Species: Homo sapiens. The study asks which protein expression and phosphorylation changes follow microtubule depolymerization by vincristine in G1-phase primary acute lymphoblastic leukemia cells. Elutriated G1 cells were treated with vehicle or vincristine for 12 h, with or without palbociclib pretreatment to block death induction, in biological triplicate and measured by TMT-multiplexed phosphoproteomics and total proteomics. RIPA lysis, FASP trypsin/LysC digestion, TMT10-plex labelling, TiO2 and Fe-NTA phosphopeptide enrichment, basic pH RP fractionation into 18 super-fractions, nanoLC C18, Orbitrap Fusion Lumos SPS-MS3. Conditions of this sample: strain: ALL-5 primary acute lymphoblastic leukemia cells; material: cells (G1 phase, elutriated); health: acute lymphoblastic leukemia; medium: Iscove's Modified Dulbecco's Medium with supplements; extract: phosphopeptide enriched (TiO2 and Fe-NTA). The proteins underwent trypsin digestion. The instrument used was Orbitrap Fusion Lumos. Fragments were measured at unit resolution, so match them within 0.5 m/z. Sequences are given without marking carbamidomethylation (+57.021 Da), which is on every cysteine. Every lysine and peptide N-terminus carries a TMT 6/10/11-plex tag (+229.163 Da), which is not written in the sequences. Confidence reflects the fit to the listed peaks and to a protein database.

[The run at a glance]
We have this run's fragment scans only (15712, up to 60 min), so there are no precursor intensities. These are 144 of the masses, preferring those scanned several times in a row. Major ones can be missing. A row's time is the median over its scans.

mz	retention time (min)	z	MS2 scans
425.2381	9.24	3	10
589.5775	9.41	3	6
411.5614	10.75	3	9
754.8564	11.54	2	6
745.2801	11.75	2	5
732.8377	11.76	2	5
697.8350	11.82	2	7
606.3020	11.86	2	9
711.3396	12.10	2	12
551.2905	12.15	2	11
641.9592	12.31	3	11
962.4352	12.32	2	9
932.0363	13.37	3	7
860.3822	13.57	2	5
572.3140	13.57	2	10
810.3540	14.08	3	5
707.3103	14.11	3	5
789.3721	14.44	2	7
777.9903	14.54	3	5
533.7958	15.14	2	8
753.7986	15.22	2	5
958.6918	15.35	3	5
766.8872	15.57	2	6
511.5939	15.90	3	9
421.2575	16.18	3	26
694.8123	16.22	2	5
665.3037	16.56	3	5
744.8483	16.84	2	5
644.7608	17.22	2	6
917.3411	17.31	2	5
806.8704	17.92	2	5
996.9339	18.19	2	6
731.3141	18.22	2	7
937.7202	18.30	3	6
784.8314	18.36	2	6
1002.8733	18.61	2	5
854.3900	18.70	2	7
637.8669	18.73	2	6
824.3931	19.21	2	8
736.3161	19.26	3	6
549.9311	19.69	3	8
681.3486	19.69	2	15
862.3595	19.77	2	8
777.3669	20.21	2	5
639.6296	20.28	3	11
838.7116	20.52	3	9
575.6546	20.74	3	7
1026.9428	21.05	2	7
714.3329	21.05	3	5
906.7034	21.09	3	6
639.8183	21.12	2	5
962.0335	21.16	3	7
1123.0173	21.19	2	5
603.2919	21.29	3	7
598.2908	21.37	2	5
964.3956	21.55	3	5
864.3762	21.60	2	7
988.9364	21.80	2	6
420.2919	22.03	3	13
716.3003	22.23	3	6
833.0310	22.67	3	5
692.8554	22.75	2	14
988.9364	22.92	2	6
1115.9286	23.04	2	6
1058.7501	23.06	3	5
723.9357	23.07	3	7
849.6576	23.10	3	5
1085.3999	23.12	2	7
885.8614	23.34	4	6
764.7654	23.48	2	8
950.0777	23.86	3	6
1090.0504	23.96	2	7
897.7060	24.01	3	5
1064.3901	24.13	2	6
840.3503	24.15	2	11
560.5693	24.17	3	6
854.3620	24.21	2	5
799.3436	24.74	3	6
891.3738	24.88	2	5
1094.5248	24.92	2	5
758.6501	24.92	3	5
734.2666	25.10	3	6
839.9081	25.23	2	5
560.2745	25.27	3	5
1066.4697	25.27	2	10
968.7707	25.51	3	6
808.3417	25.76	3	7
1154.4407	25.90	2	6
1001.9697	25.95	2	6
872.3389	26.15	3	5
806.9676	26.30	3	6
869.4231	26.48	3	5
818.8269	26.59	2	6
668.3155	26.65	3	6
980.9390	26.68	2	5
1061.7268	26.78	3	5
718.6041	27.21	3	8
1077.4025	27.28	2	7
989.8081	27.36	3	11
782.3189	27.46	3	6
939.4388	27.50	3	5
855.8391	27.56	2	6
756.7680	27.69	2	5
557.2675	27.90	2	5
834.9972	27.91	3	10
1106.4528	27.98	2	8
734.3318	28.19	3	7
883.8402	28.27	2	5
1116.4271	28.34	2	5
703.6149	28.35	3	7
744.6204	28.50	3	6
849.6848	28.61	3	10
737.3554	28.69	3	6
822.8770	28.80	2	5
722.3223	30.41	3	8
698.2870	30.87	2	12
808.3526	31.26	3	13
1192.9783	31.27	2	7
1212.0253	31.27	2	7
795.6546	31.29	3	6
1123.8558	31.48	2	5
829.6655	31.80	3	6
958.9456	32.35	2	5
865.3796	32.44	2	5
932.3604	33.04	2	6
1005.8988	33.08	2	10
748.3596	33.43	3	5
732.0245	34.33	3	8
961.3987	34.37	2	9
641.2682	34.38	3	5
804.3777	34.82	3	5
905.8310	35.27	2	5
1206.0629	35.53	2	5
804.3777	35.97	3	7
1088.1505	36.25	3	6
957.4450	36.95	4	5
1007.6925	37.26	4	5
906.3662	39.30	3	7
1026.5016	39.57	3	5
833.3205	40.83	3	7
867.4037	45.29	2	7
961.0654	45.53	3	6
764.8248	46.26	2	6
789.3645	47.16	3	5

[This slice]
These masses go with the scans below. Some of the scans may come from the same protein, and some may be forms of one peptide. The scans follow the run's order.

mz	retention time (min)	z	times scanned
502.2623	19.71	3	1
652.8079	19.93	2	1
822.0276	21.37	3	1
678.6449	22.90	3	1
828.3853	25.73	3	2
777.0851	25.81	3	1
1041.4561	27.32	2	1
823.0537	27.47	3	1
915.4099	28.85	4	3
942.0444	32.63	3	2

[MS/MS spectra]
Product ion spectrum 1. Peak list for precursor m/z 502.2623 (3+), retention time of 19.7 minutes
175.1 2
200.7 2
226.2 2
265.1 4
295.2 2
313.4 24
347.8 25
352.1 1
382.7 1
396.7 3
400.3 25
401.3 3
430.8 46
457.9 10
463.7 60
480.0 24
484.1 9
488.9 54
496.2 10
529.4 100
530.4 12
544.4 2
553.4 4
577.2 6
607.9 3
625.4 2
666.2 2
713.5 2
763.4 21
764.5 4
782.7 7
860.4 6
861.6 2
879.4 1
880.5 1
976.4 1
Ion assignments:
mz,ion
175.1,y1
400.3,y3
625.4,y5
313.4,y5++
396.7,y6++
976.4,y8
488.9,y8++
529.4,b3
713.5,b5
666.2,b10++
347.8,y6-H3PO4++
544.4,b8-H2O++
496.2,p-H2O+++
401.3,y3 isotope
530.4,b3 isotope
Top hit: SIVPSS(+79.97)PQPQR
Posterior probability: 98%
From: Stromal interaction molecule 2 (STIM2, Q9P246)

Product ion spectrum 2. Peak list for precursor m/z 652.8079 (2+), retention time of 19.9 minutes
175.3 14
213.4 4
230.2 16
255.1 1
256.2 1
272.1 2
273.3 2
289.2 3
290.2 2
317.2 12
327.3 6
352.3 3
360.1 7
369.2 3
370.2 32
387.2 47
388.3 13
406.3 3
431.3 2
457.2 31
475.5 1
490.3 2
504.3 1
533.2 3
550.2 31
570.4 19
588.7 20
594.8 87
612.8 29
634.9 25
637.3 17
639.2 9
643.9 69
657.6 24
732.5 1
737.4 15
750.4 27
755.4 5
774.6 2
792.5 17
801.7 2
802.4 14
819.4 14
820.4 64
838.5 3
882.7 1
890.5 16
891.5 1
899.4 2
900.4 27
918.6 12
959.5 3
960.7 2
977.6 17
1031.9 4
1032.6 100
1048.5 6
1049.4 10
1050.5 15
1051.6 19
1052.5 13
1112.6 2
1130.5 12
Ion assignments:
mz,ion
175.3,y1
387.2,y3
550.2,y4
637.3,y5
750.4,y6
317.2,b1
388.3,b2
755.4,b5
918.6,b6
1130.5,b8
369.2,y3-H2O
533.2,y4-NH3
819.4,y7-H3PO4
899.4,y7-H2O
890.5,y8-H3PO4
370.2,b2-H2O
457.2,b3-H3PO4
570.4,b4-H3PO4
737.4,b5-H2O
820.4,b6-H3PO4
1032.6,b8-H3PO4
289.2,a1
360.1,a2
900.4,b6-H2O or y7-NH3
643.9,p-H2O++
891.5,y8-H3PO4 isotope
Top hit: SAS(+79.97)LSYPDR
Posterior probability: 95%
From: Metal transporter CNNM4 (CNNM4, Q6P4Q7)

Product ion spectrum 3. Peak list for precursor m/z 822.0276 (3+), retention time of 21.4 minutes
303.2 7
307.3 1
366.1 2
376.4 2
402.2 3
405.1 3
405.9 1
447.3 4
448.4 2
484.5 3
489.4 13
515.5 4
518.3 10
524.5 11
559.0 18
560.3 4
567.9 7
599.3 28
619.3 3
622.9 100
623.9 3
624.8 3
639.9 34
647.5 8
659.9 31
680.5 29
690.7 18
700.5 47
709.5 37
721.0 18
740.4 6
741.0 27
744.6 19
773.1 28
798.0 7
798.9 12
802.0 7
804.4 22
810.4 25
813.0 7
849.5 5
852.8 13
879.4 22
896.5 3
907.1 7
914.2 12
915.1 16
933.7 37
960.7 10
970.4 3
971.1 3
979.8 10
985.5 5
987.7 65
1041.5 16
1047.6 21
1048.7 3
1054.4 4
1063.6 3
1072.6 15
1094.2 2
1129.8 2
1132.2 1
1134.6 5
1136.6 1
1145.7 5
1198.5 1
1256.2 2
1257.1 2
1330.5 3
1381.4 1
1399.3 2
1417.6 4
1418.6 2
Ion assignments:
mz,ion
303.2,y2
402.2,y3
489.4,y4
560.3,y5
647.5,y6
849.5,y8
1047.6,y10
524.5,y10++
1134.6,y11
567.9,y11++
624.8,y12++
740.4,y15++
985.5,b7
1072.6,b8
1330.5,b11
1417.6,b12
709.5,b12++
1145.7,b21++
559.0,y11-H2O++
896.5,b6-H2O
700.5,b12-H2O++
979.8,b18-H2O++
1048.7,y10 isotope
1418.6,b12 isotope
Top hit: MS(+79.97)PMGTASGSNSPTSDSASVQR
Posterior probability: 85%
Close rivals: MSPMGT(+79.97)ASGSNSPTSDSASVQR (prob. 15%)
The fragments leave the site open.
From: AN1-type zinc finger protein 5 (ZFAND5, O76080)

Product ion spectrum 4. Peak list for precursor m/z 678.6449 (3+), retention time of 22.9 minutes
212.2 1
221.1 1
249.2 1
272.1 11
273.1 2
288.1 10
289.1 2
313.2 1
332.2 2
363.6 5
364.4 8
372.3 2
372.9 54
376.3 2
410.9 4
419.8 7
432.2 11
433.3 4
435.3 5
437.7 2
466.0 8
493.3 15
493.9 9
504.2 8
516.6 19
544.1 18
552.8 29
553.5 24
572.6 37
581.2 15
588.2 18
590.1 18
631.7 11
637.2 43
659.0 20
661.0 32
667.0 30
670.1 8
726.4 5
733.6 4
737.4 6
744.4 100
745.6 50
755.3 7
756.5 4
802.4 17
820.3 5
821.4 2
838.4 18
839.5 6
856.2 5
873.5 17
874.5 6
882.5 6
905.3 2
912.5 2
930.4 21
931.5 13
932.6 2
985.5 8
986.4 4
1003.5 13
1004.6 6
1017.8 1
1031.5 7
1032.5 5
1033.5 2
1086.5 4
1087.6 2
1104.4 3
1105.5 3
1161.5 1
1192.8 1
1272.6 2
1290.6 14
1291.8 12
Ion assignments:
mz,ion
272.1,y2
432.2,y3
744.4,y6
372.9,y6++
873.5,y7
930.4,y8
466.0,y8++
1031.5,y9
516.6,y9++
590.1,y10++
755.3,b5
1003.5,b7
1104.4,b8
552.8,b8++
1290.6,b10
726.4,y6-H2O
737.4,b5-H2O
838.4,b6-H2O
985.5,b7-H2O
1086.5,b8-H2O
572.6,b9-H2O++
433.3,y3 isotope
745.6,y6 isotope
756.5,b5 isotope
839.5,b6-H2O isotope
874.5,y7 isotope
931.5,y8 isotope
986.4,b7-H2O isotope
1004.6,b7 isotope
1032.5,y9 isotope
1087.6,b8-H2O isotope
1105.5,b8 isotope
Top hit: ASS(+79.97)VTTFTGEPNTCPR
Posterior probability: 55%
Close rivals: AS(+79.97)SVTTFTGEPNTCPR (prob. 40%)
The fragments leave the site open.
From: Cysteine-rich protein 2 (CRIP2, P52943)

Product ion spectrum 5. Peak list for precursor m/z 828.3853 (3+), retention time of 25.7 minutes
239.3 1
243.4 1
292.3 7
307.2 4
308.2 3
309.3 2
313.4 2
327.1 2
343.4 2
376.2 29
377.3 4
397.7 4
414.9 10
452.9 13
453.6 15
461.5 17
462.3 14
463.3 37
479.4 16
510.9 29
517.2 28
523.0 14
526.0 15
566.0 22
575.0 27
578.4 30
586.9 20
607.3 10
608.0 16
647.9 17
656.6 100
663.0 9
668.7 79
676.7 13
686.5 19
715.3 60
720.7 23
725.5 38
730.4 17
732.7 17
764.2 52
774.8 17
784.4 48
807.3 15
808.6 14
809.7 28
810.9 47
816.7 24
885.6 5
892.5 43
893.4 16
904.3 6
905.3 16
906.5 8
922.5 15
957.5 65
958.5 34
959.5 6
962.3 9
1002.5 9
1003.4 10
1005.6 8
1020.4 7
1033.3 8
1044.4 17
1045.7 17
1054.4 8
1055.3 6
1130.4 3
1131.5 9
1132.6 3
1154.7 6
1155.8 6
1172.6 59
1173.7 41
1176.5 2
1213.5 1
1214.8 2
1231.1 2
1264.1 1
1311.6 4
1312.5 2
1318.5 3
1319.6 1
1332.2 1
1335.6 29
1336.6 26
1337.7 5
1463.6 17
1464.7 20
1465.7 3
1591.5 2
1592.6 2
Ion assignments:
mz,ion
376.2,y1
463.3,y2
578.4,y3
725.5,y4
892.5,y5
1020.4,y6
510.9,y6++
575.0,y7++
1311.6,y8
656.6,y8++
720.7,y9++
764.2,y10++
343.4,b1
715.3,b4
414.9,b5++
957.5,b6
479.4,b6++
1044.4,b7
523.0,b7++
1172.6,b8
586.9,b8++
1335.6,b9
668.7,b9++
1463.6,b10
732.7,b10++
1054.4,b15++
397.7,y5-H3PO4++
922.5,y6-H3PO4
1003.4,y6-NH3
1130.4,y7-H2O
1131.5,y7-NH3
1213.5,y8-H3PO4
607.3,y8-H3PO4++
1318.5,b9-NH3
904.3,b13-H3PO4++
377.3,y1 isotope
893.4,y5 isotope
958.5,b6 isotope
1132.6,y7-NH3 isotope
1173.7,b8 isotope
1312.5,y8 isotope
1319.6,b9-NH3 isotope
1336.6,b9 isotope
Top hit: INEELESQYQQS(+79.97)M(+15.99)DSK
Posterior probability: 99%
From: Small acidic protein (SMAP, O00193)

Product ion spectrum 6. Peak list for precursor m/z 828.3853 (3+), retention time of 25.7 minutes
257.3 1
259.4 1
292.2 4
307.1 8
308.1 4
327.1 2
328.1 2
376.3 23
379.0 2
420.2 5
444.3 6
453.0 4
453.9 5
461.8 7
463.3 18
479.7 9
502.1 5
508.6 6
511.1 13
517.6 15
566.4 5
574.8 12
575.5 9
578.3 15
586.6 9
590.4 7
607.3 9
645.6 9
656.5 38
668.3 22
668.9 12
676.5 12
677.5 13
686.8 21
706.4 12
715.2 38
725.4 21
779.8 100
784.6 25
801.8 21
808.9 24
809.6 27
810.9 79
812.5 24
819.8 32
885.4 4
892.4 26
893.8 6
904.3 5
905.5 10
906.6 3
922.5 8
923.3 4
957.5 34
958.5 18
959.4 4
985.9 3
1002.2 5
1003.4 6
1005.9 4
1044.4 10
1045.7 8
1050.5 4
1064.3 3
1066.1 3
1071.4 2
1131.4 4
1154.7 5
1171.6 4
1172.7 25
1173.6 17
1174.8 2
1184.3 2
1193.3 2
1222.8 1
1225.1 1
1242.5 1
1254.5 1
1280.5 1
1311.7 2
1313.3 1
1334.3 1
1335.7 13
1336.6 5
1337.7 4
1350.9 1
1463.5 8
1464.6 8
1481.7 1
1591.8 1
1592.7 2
Same precursor as scan 5 and at about the same time. Shared peaks include scan 5's y1, y2, y3, y4, y5, y7++, y8 and y8++.
Ion assignments:
mz,ion
376.3,y1
463.3,y2
578.3,y3
725.4,y4
892.4,y5
574.8,y7++
1311.7,y8
656.5,y8++
1071.4,y15++
957.5,b6
1172.7,b8
586.6,b8++
1335.7,b9
668.3,b9++
1591.8,b11
922.5,y6-H3PO4
1003.4,y6-NH3
461.8,y6-H3PO4++
1050.5,y7-H3PO4
607.3,y8-H3PO4++
779.8,y11-H3PO4++
1154.7,b8-H2O
715.2,b4 or y10-H3PO4++
819.8,y11-H2O++ or y11-NH3++
958.5,b6 isotope
1173.6,b8 isotope
1336.6,b9 isotope
Top hit: INEELESQYQQS(+79.97)M(+15.99)DSK
Posterior probability: 99%
From: Small acidic protein (SMAP, O00193)

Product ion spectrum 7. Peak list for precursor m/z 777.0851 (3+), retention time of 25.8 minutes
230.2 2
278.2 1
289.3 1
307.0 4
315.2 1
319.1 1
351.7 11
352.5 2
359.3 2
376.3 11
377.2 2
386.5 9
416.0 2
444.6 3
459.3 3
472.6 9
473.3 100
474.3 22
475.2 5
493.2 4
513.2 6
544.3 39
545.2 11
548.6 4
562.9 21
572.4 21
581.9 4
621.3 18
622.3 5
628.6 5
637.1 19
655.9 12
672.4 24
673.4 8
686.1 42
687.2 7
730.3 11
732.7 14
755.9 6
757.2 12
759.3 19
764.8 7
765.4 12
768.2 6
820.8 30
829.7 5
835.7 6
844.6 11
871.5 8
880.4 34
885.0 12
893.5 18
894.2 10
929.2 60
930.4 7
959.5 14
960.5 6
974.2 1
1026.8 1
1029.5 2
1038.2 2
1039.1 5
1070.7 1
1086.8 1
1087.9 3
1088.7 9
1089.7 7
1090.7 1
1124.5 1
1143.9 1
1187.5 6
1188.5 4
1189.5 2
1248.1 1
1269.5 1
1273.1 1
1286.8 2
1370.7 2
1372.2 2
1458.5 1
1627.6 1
Ion assignments:
mz,ion
376.3,y1
473.3,y2
544.3,y3
672.4,y4
959.5,y6
1088.7,y7
1187.5,y8
1286.8,y9
351.7,b2++
621.3,b7++
1370.7,b8
686.1,b8++
893.5,b11++
929.2,b12++
765.4,y12-H3PO4++
386.5,b3-H3PO4++
562.9,b6-H2O++
572.4,b7-H3PO4++
637.1,b8-H3PO4++
844.6,b11-H3PO4++
880.4,b12-H3PO4++
820.8,b10-H2O++ or b10-NH3++
377.2,y1 isotope
474.3,y2 isotope
545.2,y3 isotope
673.4,y4 isotope
960.5,y6 isotope
1089.7,y7 isotope
1188.5,y8 isotope
Top hit: KDS(+79.97)SSVVEWTQAPK
Posterior probability: 40%
Close rivals: KDSS(+79.97)SVVEWTQAPK (prob. 30%); KDSSS(+79.97)VVEWTQAPK (prob. 30%)
The fragments leave the site open.
From: Isoform 2 of TBC1 domain family member 15 (TBC1D15, Q8TC07-2) (or a close relative)

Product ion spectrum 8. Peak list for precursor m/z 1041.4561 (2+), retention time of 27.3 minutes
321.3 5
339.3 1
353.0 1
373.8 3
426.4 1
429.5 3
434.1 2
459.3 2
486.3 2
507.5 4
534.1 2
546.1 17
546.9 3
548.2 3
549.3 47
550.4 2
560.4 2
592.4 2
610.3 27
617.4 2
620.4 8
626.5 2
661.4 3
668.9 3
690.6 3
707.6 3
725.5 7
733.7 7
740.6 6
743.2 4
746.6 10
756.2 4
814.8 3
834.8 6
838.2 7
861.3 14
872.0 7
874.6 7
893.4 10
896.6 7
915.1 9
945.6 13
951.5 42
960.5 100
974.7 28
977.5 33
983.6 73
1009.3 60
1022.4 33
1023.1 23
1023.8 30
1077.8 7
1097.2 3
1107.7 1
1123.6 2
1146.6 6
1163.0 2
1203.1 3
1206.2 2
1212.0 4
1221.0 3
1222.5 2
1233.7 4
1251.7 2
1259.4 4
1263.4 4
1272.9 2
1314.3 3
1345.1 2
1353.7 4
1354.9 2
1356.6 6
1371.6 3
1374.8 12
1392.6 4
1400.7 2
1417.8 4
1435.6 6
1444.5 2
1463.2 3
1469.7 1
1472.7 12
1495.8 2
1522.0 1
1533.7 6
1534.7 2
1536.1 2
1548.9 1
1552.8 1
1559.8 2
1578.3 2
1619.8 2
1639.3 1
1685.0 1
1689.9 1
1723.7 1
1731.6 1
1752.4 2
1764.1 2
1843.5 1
Ion assignments:
mz,ion
610.3,y6
725.5,y7
1533.7,y14
549.3,b3
620.4,b4
861.3,b6
1472.7,b11
1559.8,b12
1123.6,y11-H3PO4
1251.7,y12-H3PO4
1435.6,y14-H3PO4
1146.6,b9-H3PO4
1374.8,b11-H3PO4
550.4,b3 isotope
1534.7,y14 isotope
Top hit: GFDALQESS(+79.97)LDSGM(+15.99)SGR
Posterior probability: 80%
Close rivals: GFDALQES(+79.97)SLDSGM(+15.99)SGR (prob. 15%)
The fragments leave the site open.
From: E1A-binding protein p400 (EP400, Q96L91)

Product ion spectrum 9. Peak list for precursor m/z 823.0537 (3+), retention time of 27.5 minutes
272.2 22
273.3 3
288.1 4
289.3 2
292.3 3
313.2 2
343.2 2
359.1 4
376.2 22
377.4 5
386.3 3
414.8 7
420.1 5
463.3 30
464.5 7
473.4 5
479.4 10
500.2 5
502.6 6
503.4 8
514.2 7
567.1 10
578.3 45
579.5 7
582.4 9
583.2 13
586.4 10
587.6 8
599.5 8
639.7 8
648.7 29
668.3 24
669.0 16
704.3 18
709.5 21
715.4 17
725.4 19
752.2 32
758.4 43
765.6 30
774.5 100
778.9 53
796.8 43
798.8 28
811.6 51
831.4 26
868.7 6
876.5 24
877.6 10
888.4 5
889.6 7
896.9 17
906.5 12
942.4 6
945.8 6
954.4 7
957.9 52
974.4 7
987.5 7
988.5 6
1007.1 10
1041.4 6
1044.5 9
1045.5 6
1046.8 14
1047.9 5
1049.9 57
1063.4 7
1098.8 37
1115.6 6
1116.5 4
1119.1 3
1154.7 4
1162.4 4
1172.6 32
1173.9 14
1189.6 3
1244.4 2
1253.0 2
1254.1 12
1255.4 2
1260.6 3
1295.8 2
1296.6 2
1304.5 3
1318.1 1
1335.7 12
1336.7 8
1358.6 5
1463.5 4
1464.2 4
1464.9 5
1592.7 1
Against scan 5, this peptide measures about 15.99 Da lighter. Shared peaks include that scan's b6++, b7, b8, b9, b9++, y1, y2 and y3. Moved by the same mass, divided by the ion's charge: scan 5's b15++ to 1046.8, y4 to 709.5, y5 to 876.5, y7++ to 567.1, y8++ to 648.7.
Ion assignments:
mz,ion
376.2,y1
463.3,y2
578.3,y3
709.5,y4
876.5,y5
567.1,y7++
648.7,y8++
343.2,b1
586.4,b3
715.4,b4
479.4,b6++
1044.5,b7
1172.6,b8
1335.7,b9
668.3,b9++
796.8,b11++
1046.8,b15++
906.5,y6-H3PO4
987.5,y6-NH3
1115.6,y7-NH3
599.5,y8-H3PO4++
1154.7,b8-H2O
811.6,y11-H2O++ or b5-NH3
377.4,y1 isotope
464.5,y2 isotope
579.5,y3 isotope
877.6,y5 isotope
1045.5,b7 isotope
1116.5,y7-NH3 isotope
1336.7,b9 isotope
Top hit: INEELESQYQQS(+79.97)MDSK
Posterior probability: 99%
From: Small acidic protein (SMAP, O00193)

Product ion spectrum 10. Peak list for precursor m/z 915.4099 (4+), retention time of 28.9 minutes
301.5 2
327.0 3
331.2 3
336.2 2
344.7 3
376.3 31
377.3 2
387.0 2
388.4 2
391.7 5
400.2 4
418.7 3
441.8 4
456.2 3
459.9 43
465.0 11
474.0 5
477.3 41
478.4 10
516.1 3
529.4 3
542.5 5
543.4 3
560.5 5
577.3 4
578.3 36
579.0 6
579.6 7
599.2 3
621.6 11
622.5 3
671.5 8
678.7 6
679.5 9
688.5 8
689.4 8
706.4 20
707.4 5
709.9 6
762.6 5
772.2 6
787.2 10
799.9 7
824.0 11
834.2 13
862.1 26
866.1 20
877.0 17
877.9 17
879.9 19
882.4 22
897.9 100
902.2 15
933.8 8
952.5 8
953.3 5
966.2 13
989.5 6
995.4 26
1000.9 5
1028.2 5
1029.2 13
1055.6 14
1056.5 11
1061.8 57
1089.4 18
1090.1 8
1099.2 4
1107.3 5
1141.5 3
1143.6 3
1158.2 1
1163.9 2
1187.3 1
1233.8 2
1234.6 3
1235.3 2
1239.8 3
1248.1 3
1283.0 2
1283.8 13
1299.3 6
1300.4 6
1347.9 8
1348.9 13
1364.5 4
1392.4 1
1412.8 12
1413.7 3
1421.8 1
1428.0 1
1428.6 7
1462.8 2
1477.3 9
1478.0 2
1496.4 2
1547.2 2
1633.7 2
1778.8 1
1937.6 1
Ion assignments:
mz,ion
376.3,y1
477.3,y2
578.3,y3
706.4,y4
459.9,b4++
621.6,b7++
966.2,b13++
1107.3,b15++
1248.1,b17++
1283.8,b18++
1412.8,b20++
1477.3,b21++
560.5,y3-H2O
688.5,y4-H2O
995.4,y15-H3PO4++
1141.5,b16-H3PO4++
1234.6,b18-H3PO4++
1299.3,b19-H3PO4++
377.3,y1 isotope
478.4,y2 isotope
707.4,y4 isotope
Top hit: ALFKPPEDSQDDES(+79.97)DS(+79.97)DAEEEQTTK
Posterior probability: 65%
Close rivals: ALFKPPEDS(+79.97)QDDES(+79.97)DSDAEEEQTTK (prob. 15%); ALFKPPEDS(+79.97)QDDESDS(+79.97)DAEEEQTTK (prob. 15%)
The fragments leave the site open.
From: THO complex subunit 5 (THOC5, Q13769)

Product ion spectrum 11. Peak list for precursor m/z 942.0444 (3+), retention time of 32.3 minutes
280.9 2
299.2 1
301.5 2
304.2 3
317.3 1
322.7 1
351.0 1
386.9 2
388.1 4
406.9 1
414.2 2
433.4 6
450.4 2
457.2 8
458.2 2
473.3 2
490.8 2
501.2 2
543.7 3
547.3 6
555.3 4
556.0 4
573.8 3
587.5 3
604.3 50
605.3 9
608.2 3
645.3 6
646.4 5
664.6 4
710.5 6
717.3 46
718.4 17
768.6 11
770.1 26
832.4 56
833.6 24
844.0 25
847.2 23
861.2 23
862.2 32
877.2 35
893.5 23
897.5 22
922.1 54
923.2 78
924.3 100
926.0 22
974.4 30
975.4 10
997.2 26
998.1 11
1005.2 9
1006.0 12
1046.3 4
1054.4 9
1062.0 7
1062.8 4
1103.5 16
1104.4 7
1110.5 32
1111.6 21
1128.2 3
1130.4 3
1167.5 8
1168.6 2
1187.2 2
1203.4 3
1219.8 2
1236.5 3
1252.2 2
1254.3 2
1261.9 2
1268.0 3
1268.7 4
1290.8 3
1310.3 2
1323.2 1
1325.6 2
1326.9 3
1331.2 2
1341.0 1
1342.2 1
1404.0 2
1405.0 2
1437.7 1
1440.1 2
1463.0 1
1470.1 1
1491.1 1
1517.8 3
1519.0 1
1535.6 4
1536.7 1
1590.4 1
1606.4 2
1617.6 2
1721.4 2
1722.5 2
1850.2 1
Ion assignments:
mz,ion
304.2,y2
547.3,y4
604.3,y5
717.3,y6
832.4,y7
974.4,y9
1103.5,y10
645.3,y11++
388.1,b2
555.3,b3
1110.5,b8
1167.5,b9
1535.6,b12
768.6,b12++
861.2,b13++
926.0,b14++
1054.4,b17++
1325.6,b22++
923.2,y17-H3PO4++
457.2,b3-H3PO4
1236.5,b10-H3PO4
877.2,b14-H3PO4++
1005.2,b17-H3PO4++
1062.0,b18-H3PO4++
1130.4,b19-H2O++
1252.2,b21-H2O++
997.2,b16++ or b7
458.2,b3-H3PO4 isotope
605.3,y5 isotope
718.4,y6 isotope
833.6,y7 isotope
975.4,y9 isotope
1104.4,y10 isotope
1111.6,b8 isotope
1168.6,b9 isotope
1536.7,b12 isotope
Top hit: SAS(+79.97)PDDDLGS(+79.97)SNWEAADLGNEER
Posterior probability: 70%
Close rivals: SAS(+79.97)PDDDLGSS(+79.97)NWEAADLGNEER (prob. 25%)
The fragments leave the site open.
From: Small acidic protein (SMAP, O00193)

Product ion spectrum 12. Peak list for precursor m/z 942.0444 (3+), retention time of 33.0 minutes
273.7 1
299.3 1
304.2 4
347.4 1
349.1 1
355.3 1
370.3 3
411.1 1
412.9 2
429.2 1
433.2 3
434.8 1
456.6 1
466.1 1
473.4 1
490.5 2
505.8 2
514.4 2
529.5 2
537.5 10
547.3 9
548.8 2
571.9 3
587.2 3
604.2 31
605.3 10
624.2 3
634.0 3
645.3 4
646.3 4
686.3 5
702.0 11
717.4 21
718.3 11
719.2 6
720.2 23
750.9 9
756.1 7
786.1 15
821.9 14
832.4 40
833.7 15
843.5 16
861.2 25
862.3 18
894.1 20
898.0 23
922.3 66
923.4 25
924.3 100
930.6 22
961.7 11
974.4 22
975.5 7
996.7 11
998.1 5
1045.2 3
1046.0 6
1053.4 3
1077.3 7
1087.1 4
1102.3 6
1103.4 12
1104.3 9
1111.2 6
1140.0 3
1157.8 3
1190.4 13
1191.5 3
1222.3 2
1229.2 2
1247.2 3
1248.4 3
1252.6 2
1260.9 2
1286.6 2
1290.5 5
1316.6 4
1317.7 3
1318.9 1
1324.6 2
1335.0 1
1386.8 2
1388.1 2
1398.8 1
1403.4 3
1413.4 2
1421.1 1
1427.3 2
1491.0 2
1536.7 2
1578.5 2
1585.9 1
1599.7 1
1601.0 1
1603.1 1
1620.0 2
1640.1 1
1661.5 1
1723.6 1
Ion assignments:
mz,ion
304.2,y2
433.2,y3
547.3,y4
604.2,y5
717.4,y6
832.4,y7
974.4,y9
1103.4,y10
645.3,y11++
1077.3,b7
1190.4,b8
861.2,b13++
961.7,b15++
996.7,b16++
587.2,y5-NH3
370.3,b2-H3PO4
605.3,y5 isotope
718.3,y6 isotope
975.5,y9 isotope
1104.3,y10 isotope
1191.5,b8 isotope
Top hit: S(+79.97)AS(+79.97)PDDDLGSSNWEAADLGNEER
Posterior probability: 99%
From: Small acidic protein (SMAP, O00193)

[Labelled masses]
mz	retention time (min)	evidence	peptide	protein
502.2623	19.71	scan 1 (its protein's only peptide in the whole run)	SIVPSS(+79.97)PQPQR	STIM2 (rests on one peptide)
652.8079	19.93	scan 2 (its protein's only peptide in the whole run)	SAS(+79.97)LSYPDR	CNNM4 (rests on one peptide)
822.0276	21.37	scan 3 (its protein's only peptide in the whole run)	MS(+79.97)PMGTASGSNSPTSDSASVQR (site uncertain)	ZFAND5 (rests on one peptide)
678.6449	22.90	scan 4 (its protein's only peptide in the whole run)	ASS(+79.97)VTTFTGEPNTCPR (site uncertain)	CRIP2 (rests on one peptide)
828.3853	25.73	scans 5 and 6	INEELESQYQQS(+79.97)M(+15.99)DSK	SMAP
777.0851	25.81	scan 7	KDS(+79.97)SSVVEWTQAPK (site uncertain)	TBC1D15 (or a close relative)
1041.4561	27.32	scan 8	GFDALQESS(+79.97)LDSGM(+15.99)SGR (site uncertain)	EP400
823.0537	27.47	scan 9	INEELESQYQQS(+79.97)MDSK	SMAP
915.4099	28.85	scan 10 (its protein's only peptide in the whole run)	ALFKPPEDSQDDES(+79.97)DS(+79.97)DAEEEQTTK (site uncertain)	THOC5 (rests on one peptide)
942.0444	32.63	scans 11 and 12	S(+79.97)AS(+79.97)PDDDLGSSNWEAADLGNEER	SMAP

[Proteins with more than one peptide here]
- Scans 5, 6, 9, 11 and 12: 2 peptides of Small acidic protein (SMAP, O00193). These scans cover residues 15-37 and 76-91 of its 183 residues.